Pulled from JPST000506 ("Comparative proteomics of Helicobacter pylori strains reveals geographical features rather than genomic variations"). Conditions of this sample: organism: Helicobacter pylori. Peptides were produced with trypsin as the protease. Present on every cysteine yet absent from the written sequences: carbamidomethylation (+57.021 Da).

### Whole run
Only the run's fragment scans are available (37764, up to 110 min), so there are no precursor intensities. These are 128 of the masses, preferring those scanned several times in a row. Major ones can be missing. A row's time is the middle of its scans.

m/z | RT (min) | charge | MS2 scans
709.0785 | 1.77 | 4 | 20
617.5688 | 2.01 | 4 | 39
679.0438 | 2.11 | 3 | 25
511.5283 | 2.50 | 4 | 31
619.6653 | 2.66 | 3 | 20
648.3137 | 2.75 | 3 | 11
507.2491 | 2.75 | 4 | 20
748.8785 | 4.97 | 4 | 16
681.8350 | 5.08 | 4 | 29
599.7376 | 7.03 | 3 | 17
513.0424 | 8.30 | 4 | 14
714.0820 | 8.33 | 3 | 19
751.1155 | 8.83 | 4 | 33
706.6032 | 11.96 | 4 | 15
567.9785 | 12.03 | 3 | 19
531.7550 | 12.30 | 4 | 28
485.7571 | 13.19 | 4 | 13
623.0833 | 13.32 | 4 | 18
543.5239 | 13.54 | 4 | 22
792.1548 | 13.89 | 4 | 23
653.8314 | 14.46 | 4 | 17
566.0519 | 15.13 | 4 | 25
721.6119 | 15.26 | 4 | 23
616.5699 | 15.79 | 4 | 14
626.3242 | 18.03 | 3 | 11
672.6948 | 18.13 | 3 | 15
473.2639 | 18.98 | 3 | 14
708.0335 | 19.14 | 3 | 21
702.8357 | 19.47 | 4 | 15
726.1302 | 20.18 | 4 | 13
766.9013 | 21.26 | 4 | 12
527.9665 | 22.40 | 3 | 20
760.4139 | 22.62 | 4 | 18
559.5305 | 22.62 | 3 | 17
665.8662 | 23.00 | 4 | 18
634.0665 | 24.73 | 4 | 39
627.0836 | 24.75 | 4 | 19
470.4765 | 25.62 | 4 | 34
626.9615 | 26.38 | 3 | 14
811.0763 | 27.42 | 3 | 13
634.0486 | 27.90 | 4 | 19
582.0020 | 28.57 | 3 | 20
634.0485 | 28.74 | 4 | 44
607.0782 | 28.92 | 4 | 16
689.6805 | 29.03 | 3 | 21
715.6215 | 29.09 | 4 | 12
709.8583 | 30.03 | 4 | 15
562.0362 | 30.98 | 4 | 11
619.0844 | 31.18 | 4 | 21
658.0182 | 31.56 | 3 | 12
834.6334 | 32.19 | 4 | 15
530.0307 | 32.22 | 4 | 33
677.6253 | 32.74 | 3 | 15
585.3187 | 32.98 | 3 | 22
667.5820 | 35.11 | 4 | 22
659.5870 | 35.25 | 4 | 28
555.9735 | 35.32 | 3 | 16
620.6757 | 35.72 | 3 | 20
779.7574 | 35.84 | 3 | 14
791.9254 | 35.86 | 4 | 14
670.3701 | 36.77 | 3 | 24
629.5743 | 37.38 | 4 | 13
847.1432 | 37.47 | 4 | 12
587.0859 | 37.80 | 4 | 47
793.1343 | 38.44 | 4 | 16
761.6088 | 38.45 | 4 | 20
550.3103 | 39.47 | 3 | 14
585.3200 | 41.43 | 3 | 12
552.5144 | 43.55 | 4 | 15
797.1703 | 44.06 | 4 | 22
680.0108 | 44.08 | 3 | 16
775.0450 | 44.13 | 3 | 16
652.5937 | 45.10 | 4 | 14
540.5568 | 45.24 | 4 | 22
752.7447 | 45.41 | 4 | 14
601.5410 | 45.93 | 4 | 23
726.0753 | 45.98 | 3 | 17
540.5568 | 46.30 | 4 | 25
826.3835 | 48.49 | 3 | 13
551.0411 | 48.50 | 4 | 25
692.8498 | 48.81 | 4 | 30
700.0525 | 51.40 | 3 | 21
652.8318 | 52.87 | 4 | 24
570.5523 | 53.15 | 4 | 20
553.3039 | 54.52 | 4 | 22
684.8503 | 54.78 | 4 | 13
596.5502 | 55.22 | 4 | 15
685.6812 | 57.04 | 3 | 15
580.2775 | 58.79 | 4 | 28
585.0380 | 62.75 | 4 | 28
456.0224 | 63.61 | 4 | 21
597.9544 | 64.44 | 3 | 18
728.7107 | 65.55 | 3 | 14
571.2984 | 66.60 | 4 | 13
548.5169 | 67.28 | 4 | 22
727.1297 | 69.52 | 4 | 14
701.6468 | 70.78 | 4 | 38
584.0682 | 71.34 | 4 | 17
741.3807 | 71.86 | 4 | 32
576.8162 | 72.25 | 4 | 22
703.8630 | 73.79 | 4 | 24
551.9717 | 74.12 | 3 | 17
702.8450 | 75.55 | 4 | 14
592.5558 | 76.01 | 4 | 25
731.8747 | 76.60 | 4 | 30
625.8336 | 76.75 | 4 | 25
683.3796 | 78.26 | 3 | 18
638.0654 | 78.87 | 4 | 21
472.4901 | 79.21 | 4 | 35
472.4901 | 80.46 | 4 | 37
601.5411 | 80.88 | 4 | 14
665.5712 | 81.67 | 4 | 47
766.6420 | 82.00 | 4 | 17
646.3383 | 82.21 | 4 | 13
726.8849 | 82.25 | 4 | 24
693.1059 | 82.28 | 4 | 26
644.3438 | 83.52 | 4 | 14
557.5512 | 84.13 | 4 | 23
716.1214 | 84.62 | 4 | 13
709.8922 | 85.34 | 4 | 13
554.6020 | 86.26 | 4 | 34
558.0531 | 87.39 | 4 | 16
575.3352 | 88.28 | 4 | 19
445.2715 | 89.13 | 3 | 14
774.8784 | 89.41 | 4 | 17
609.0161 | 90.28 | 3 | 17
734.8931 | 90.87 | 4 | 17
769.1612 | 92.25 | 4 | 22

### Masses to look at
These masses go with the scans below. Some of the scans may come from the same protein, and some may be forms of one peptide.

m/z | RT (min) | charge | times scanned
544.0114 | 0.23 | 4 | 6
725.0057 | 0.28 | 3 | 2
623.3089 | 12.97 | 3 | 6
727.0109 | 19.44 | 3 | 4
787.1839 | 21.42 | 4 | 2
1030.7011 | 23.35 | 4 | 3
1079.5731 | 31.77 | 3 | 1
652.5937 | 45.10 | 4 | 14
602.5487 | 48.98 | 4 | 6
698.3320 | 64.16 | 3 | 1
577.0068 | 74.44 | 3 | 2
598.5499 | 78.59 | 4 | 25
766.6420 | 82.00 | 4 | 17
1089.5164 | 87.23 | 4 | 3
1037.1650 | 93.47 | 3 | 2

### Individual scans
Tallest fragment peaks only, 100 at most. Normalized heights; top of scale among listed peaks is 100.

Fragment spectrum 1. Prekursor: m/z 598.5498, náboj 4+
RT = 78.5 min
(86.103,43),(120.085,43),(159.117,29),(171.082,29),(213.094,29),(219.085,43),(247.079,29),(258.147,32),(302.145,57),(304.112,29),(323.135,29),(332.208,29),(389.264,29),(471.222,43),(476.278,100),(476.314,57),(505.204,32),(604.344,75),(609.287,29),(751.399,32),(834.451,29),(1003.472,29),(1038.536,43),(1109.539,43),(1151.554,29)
Identified fragments: y4 = 476.278, y5 = 604.344, y6 = 751.399, y9 = 1038.536, y10 = 1109.539, y7-H2O = 834.451
Plausible peptides:
* SVDMGFFSGIQLAGETFQSTLR	tentative

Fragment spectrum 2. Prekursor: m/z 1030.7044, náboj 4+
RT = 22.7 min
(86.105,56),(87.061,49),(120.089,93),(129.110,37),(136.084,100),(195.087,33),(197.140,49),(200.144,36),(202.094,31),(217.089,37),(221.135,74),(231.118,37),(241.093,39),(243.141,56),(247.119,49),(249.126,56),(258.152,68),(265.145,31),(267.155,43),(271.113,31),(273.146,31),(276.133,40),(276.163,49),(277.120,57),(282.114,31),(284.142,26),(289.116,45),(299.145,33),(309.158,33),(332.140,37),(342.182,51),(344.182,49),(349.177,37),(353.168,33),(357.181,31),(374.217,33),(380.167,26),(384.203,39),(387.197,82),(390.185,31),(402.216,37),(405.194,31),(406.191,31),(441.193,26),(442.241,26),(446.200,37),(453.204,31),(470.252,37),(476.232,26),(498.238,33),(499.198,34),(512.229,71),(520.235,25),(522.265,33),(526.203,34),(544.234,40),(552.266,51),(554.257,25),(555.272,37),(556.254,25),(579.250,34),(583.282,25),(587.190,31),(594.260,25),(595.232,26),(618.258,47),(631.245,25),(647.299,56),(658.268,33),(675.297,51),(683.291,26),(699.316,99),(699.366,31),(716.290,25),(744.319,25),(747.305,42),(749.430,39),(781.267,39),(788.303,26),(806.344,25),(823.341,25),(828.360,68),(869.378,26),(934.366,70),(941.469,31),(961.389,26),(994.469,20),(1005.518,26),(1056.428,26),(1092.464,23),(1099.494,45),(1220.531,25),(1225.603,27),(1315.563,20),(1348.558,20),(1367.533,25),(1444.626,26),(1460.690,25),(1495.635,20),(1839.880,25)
Identified fragments: y3 = 405.194, y4 = 552.266, y7 = 941.469, b3 = 289.116, b24-H2O++ = 1444.626
Plausible peptides:
* SSNLCTEIFQNTAPNHYYMQIEYTDGTIEFFEEK	tentative

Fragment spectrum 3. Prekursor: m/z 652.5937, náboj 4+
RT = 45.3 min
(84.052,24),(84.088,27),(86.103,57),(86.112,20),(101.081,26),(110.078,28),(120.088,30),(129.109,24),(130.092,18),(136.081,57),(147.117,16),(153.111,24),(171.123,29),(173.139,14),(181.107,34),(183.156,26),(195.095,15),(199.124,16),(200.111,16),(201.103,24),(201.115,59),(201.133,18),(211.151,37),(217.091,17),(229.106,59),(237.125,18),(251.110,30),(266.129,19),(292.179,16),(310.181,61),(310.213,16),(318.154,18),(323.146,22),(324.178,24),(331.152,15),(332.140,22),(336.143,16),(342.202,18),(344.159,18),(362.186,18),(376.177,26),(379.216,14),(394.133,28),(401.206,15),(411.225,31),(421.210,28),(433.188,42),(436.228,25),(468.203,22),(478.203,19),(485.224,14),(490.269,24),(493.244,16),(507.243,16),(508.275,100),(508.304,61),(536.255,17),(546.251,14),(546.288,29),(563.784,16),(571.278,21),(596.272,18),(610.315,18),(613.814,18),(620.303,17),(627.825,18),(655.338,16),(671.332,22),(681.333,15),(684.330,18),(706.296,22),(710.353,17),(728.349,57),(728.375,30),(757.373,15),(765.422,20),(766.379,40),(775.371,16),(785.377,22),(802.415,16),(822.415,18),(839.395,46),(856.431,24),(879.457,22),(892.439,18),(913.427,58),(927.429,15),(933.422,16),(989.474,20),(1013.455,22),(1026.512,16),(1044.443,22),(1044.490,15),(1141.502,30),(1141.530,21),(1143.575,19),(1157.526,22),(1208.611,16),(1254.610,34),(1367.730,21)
Identified fragments: y2 = 310.181, y3 = 411.225, y4 = 508.275, y5 = 671.332, y6 = 728.349, y7 = 856.431, b10++ = 563.784, b11 = 1254.610, y4-H2O = 490.269, y6-H2O = 710.353, y7-NH3 = 839.395, b3-H2O = 324.178
Plausible peptides:
* IPMFGICLGHQLLSIAQGYPTYK	fairly confident

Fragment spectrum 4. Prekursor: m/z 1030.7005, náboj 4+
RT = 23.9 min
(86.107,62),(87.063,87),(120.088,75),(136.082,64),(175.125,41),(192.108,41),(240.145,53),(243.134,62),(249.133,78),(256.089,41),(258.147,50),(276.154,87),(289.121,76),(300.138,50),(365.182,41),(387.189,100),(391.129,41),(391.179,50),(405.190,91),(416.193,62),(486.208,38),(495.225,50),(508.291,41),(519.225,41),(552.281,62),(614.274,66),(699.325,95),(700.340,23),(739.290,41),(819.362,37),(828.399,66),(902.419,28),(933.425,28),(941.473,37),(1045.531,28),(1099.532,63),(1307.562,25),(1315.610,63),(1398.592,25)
Identified fragments: y2 = 276.154, y3 = 405.190, y5 = 699.325, y7 = 941.473, y9 = 1099.532, y11 = 1315.610, y2-H2O = 258.147, y3-H2O = 387.189, internal CTE = 391.129
Plausible peptides:
* SSNLCTEIFQNTAPNHYYMQIEYTDGTIEFFEEK	tentative

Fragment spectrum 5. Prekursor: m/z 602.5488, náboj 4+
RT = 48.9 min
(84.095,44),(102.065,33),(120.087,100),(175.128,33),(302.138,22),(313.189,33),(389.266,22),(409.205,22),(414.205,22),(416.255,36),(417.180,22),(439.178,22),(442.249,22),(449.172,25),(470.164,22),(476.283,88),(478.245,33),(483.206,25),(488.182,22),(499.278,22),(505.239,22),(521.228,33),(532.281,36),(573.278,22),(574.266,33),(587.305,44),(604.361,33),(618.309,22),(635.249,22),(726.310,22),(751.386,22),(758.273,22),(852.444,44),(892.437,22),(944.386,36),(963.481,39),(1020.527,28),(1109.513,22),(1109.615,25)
Identified fragments: y4 = 476.283, y7 = 852.444, b3 = 302.138, b4 = 449.172, b9 = 944.386, y5-NH3 = 587.305, y8-H2O = 963.481, y9-H2O = 1020.527, b5-H2O = 488.182, b6-H2O = 635.249, internal QLA = 313.189
Plausible peptides:
* SVDM[Oxidation]GFFSGIQLAGETFQSTLR	tentative

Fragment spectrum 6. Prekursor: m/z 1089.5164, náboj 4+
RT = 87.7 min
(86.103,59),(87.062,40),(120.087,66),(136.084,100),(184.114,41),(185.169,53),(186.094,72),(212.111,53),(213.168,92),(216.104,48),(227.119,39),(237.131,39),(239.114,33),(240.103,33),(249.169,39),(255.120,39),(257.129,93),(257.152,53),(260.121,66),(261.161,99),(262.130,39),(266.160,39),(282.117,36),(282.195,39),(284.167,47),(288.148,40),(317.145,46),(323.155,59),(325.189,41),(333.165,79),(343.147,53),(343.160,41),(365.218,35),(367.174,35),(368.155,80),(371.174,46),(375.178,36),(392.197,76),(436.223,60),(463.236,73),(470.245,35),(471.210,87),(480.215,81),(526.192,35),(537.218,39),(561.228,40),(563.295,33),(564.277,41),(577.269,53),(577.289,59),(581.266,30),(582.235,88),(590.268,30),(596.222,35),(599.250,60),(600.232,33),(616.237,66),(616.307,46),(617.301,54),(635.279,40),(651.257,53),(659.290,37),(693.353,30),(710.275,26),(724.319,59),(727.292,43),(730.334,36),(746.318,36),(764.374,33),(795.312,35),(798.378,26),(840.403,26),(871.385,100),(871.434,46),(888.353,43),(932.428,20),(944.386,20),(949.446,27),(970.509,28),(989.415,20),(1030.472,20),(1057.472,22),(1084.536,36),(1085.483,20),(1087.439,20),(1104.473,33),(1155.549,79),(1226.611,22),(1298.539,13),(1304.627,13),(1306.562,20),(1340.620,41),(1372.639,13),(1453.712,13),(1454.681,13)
Identified fragments: y2 = 261.161, y3 = 392.197, y4 = 463.236, y5 = 577.269, y9 = 1084.536, y10 = 1155.549, y11 = 1226.611, y12 = 1340.620, y13 = 1453.712, b13-H2O = 1304.627
Plausible peptides:
* VLSTIGSQTNYGTNTNFPNMQQQLTYLNAANVFFNAMNK	tentative

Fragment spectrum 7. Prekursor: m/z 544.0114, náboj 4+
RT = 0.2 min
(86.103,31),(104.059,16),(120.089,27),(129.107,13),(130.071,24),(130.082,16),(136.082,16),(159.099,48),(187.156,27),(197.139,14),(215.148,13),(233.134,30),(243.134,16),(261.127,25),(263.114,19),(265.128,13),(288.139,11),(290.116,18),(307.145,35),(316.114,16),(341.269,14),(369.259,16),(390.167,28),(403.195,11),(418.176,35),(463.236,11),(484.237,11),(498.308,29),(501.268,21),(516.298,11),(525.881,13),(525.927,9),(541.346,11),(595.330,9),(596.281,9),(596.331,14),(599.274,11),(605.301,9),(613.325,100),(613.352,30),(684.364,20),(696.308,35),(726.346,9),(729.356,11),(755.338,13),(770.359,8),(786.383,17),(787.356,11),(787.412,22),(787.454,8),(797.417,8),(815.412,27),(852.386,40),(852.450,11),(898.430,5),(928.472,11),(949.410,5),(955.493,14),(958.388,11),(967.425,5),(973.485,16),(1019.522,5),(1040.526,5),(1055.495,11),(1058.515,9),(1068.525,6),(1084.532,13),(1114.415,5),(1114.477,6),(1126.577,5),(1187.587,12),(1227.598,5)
Identified fragments: y2 = 307.145, y5 = 696.308, y7 = 958.388, b3 = 369.259, b4 = 498.308, b5 = 613.325, b6 = 684.364, b7 = 815.412, y2-NH3 = 290.116, y3-H2O = 418.176, b5-H2O = 595.330, b9-H2O = 1084.532, a3 = 341.269, a7 = 787.412, internal EDA = 316.114, internal PYE = 390.167
Plausible peptides:
* RVLEDAMWTLFDPYECK	confident

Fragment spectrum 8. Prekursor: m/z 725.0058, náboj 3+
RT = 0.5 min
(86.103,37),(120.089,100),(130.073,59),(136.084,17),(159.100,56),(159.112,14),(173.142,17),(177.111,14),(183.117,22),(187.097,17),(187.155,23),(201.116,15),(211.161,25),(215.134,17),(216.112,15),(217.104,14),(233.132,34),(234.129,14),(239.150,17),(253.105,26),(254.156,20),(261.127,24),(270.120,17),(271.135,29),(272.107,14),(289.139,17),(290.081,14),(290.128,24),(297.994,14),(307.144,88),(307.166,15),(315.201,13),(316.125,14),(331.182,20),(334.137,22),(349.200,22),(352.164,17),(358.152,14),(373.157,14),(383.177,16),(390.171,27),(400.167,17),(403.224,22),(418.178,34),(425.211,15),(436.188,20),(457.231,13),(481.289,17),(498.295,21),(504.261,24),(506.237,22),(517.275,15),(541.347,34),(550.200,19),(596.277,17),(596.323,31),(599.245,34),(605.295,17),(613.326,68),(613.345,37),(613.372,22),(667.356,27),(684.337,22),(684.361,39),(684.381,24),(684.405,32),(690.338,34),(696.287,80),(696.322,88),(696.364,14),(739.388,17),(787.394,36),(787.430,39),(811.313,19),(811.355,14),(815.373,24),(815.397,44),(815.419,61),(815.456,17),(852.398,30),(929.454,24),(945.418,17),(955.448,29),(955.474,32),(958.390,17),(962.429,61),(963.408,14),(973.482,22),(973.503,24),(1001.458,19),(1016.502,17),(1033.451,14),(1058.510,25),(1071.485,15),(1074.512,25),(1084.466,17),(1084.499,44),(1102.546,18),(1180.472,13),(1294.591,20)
The same neutral mass as scan 7, at another charge and at about the same time. Recurring here: scan 7's b4, b5, b6, b7, y2 and y7.
Identified fragments: y2 = 307.144, y3 = 436.188, y4 = 599.245, y5 = 696.287, y6 = 811.313, y7 = 958.390, y8 = 1071.485, b4 = 498.295, b5 = 613.326, b5++ = 307.166, b6 = 684.361, b7 = 815.419, b9 = 1102.546, y3-H2O = 418.178, b2-NH3 = 239.150, b9-H2O = 1084.499
Plausible peptides:
* RVLEDAMWTLFDPYECK	confident

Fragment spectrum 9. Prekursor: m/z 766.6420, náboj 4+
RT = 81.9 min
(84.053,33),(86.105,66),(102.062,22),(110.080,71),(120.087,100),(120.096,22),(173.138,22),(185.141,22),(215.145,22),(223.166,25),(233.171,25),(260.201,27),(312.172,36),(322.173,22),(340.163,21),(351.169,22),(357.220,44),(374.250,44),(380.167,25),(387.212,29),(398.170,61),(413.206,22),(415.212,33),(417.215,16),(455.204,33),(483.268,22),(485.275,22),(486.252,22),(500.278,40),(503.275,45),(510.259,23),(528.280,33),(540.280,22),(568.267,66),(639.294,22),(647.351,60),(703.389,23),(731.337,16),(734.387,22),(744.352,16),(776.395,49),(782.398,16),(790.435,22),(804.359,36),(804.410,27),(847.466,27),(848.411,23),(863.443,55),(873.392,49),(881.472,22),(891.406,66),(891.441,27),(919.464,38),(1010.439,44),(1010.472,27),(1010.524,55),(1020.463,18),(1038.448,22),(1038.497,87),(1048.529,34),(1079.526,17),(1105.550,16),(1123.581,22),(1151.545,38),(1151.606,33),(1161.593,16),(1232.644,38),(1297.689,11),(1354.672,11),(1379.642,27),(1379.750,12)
Identified fragments: y2 = 260.201, y4 = 503.275, y6 = 703.389, y7 = 790.435, y8 = 919.464, y9 = 1048.529, y10 = 1161.593, y11 = 1232.644, y25++++ = 734.387, b4 = 528.280, b7 = 891.406, b8 = 1038.497, y3-NH3 = 357.220, y4-H2O = 485.275, y4-NH3 = 486.252, y7-NH3++ = 387.212, y16-H2O++ = 891.441, b3-NH3 = 398.170, b4-H2O = 510.259, b8-H2O = 1020.463, b13-H2O++ = 782.398, internal TTH = 340.163
Plausible peptides:
* ERELFESFLLDTTHLALEESSLENLK	fairly confident

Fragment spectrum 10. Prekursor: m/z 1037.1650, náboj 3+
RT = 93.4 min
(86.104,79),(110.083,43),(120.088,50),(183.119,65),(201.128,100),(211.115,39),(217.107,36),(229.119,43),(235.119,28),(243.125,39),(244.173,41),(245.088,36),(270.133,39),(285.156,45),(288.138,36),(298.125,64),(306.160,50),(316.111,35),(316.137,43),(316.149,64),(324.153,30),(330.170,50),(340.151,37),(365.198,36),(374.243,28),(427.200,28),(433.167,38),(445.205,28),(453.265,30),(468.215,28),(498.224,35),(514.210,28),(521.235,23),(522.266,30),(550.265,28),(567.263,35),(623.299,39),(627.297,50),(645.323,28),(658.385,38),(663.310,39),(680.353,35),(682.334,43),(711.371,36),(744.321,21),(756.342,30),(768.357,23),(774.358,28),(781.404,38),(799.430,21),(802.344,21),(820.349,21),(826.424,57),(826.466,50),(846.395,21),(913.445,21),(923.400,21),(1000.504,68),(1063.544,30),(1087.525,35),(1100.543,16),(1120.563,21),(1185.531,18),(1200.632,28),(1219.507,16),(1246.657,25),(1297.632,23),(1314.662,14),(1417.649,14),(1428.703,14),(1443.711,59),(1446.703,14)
Identified fragments: y3 = 374.243, y7 = 826.466, y9 = 1000.504, y11 = 1200.632, y12 = 1314.662, y13 = 1443.711, b2 = 229.119, y12-NH3 = 1297.632, b4-H2O = 445.205
Plausible peptides:
* EVFSLDEAIEWFSLENLSSSPAHFNLK	fairly confident

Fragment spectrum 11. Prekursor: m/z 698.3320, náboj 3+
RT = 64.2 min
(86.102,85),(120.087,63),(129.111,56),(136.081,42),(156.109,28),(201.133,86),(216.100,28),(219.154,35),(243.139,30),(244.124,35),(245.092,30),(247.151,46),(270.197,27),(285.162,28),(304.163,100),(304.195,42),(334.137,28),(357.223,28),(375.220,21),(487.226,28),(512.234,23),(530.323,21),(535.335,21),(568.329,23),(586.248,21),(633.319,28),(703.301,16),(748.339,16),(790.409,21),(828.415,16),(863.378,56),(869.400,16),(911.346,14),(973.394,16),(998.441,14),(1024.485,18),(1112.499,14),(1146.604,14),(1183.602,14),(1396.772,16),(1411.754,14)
Identified fragments: y5 = 633.319, y6 = 748.339, y7 = 863.378, b3 = 304.163
Plausible peptides:
* FVGLVIDEDNQDDLTDER	tentative

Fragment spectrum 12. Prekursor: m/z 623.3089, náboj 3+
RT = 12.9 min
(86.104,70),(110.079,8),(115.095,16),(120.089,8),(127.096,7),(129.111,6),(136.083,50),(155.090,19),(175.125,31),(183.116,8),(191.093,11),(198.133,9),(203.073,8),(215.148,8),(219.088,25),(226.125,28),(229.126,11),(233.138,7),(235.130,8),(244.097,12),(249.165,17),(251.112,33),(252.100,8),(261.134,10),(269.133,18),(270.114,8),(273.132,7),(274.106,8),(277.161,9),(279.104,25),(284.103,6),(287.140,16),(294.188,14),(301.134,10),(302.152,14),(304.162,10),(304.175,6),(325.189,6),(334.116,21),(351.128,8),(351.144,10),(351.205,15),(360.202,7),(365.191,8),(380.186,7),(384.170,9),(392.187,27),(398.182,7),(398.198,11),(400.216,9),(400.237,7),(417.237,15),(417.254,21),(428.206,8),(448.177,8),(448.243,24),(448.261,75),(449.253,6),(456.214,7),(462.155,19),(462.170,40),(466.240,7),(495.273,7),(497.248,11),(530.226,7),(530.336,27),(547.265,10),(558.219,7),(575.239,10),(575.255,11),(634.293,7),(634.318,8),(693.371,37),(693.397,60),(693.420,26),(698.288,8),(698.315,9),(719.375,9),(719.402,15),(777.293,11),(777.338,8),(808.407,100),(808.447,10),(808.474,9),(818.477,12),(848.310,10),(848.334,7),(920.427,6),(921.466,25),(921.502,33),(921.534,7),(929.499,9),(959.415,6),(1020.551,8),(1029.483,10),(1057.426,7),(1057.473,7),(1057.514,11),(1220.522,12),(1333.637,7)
Identified fragments: y2 = 304.162, y3 = 417.254, y4 = 530.336, y5 = 693.397, y6 = 808.407, y7 = 921.502, b4 = 462.170, b5 = 575.255, b8 = 848.334, y2-NH3 = 287.140, y3-NH3 = 400.216, b5-NH3 = 558.219, internal SDA = 274.106, internal LDY = 392.187
Plausible peptides:
* M[Oxidation]ADQISDAVLDYIIER	confident
Probable co-eluting peptide: NWM[Oxidation]IHPYVYLIPQVGTLPGFK/4 at m/z 623.08, with b2 = 301.134, y3 = 351.205, y4 = 448.261, b5 = 698.315, y8 = 818.477

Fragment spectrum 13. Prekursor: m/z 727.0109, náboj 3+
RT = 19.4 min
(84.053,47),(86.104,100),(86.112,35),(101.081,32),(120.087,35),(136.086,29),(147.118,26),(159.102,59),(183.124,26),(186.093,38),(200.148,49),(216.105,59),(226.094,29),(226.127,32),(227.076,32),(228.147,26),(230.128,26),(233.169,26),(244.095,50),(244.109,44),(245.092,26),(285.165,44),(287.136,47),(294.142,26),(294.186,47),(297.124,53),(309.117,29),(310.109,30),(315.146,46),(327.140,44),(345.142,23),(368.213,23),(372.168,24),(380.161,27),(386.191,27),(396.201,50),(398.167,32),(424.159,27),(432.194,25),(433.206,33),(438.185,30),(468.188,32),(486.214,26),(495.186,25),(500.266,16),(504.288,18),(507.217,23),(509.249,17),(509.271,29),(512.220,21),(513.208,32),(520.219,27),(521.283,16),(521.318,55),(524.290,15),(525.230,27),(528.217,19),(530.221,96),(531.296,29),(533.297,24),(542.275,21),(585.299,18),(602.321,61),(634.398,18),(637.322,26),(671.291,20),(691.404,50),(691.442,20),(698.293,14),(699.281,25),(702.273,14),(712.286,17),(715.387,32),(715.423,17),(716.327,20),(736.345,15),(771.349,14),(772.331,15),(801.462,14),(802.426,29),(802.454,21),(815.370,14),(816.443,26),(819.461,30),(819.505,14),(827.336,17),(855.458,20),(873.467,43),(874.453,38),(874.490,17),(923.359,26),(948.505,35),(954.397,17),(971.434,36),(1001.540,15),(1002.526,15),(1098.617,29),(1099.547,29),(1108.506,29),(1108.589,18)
Identified fragments: y2 = 294.186, y4 = 521.318, y5 = 634.398, y6 = 691.404, y7 = 819.461, y8 = 948.505, b2 = 244.095, b3 = 345.142, b5 = 530.221, y4-NH3 = 504.288, y7-NH3 = 802.454, y10-H2O++ = 602.321, b5-H2O = 512.220, b6-H2O = 698.293, b6-NH3 = 699.281, b7-NH3 = 827.336
Plausible peptides:
* DQTNAWQNLCEQGLNLFK	confident

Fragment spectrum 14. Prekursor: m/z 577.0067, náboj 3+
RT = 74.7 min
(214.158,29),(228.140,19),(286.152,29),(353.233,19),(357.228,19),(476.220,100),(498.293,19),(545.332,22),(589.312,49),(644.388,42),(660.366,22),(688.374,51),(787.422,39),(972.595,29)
Identified fragments: y5 = 545.332, y6 = 644.388, b4 = 476.220, b5 = 589.312, b6 = 688.374, b5-H2O++ = 286.152
Plausible peptides:
* GRFDIVVANIVADVIK	fairly confident

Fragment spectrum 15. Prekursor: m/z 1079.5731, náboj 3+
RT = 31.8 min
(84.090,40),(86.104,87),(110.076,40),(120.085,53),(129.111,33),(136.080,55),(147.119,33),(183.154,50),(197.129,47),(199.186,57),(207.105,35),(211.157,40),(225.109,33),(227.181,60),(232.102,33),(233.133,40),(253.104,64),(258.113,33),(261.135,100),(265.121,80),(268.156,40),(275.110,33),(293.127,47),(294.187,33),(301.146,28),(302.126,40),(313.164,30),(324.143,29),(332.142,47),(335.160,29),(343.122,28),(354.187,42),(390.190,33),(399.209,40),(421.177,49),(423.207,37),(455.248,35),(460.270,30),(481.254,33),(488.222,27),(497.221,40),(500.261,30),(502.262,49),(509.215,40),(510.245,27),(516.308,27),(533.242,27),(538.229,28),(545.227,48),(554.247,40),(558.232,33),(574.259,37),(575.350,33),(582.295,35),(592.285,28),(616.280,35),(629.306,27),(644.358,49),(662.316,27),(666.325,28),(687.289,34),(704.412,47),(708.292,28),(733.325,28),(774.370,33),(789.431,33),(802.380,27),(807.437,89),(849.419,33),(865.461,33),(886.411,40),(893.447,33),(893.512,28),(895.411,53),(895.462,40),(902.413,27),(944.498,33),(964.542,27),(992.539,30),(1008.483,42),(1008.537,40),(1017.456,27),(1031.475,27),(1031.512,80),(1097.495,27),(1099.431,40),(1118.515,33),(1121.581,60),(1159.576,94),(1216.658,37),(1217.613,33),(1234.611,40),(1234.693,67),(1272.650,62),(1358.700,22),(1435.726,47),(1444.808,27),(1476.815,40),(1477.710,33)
Identified fragments: y4 = 516.308, y5 = 644.358, y6 = 807.437, y7 = 944.498, y8 = 1031.512, y9 = 1159.576, y10 = 1272.650, y11 = 1435.726, b10 = 992.539, b11 = 1121.581, b12 = 1234.693, b14 = 1444.808, y6-H2O = 789.431, b12-H2O = 1216.658
Plausible peptides:
* ILLTGNSHGVELPLIFPYIQSHYQEVLR	fairly confident

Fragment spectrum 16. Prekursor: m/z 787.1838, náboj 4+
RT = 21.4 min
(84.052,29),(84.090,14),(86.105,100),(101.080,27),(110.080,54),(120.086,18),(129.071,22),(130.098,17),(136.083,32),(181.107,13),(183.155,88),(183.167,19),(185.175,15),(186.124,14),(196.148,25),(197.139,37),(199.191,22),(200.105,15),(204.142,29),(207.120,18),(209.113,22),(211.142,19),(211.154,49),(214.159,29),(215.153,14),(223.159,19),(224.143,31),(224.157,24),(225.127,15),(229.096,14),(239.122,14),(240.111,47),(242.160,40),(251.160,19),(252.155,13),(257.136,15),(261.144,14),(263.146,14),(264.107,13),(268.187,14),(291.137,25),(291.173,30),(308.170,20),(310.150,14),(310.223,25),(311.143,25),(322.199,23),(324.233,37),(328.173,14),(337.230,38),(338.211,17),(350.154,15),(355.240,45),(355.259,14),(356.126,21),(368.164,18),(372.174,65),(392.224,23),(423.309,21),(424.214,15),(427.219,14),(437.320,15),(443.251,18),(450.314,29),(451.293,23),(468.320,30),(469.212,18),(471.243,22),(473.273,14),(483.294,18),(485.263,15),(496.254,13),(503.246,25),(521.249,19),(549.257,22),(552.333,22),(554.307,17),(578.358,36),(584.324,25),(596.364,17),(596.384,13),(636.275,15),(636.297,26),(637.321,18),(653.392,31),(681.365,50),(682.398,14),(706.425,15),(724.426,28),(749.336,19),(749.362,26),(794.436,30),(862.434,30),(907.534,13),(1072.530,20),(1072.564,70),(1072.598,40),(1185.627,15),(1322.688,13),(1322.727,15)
Identified fragments: y5 = 521.249, y6 = 636.275, y7 = 749.362, y10 = 1072.598, y12 = 1322.727, b3 = 355.240, b4 = 468.320, b5 = 596.384, b6 = 724.426, y2-H2O = 186.124, y5-H2O = 503.246, y11-H2O++ = 584.324, b2-H2O = 224.143, b2-NH3 = 225.127, b3-H2O = 337.230, b3-NH3 = 338.211, b4-H2O = 450.314, b4-NH3 = 451.293, b5-H2O = 578.358, b6-H2O = 706.425
Plausible peptides:
* QILIQQALGSNNPIVYAHLPIILDETSGK	fairly confident

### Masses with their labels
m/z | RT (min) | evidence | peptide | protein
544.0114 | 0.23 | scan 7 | RVLEDAMWTLFDPYECK | nrdA
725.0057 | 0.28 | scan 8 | RVLEDAMWTLFDPYECK | nrdA
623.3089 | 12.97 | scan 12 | M[Oxidation]ADQISDAVLDYIIER | metK
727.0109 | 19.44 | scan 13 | DQTNAWQNLCEQGLNLFK | Tetratricopeptide repeat protein (A0A7K1NZZ4)
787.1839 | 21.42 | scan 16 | QILIQQALGSNNPIVYAHLPIILDETSGK | gltX
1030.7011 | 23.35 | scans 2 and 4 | SSNLCTEIFQNTAPNHYYMQIEYTDGTIEFFEEK (uncertain) | nrdA, if the peptide is right
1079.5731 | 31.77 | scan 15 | ILLTGNSHGVELPLIFPYIQSHYQEVLR | gltX
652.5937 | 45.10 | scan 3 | IPMFGICLGHQLLSIAQGYPTYK | carA
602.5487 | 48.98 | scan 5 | SVDM[Oxidation]GFFSGIQLAGETFQSTLR (uncertain) | alpA, if the peptide is right
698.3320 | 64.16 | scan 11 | FVGLVIDEDNQDDLTDER (uncertain) | Flavodoxin (A0AAE7APD0), if the peptide is right
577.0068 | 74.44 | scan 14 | GRFDIVVANIVADVIK | prmA
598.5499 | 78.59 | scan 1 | SVDMGFFSGIQLAGETFQSTLR (uncertain) | alpA, if the peptide is right
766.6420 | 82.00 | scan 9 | ERELFESFLLDTTHLALEESSLENLK | prmA
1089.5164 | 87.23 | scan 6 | VLSTIGSQTNYGTNTNFPNMQQQLTYLNAANVFFNAMNK (uncertain) | alpA, if the peptide is right
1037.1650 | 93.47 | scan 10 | EVFSLDEAIEWFSLENLSSSPAHFNLK | gltX

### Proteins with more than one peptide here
- Scans 9 and 14: 2 peptides of Ribosomal protein L11 methyltransferase (prmA, A0A7K1NYS3). These scans cover residues 16-41 and 256-271 of its 329 residues.
- Scans 10, 15 and 16: 3 peptides of Glutamate--tRNA ligase (gltX, A0AB37V0A2). These scans cover residues 203-231, 269-295 and 409-436 of its 439 residues.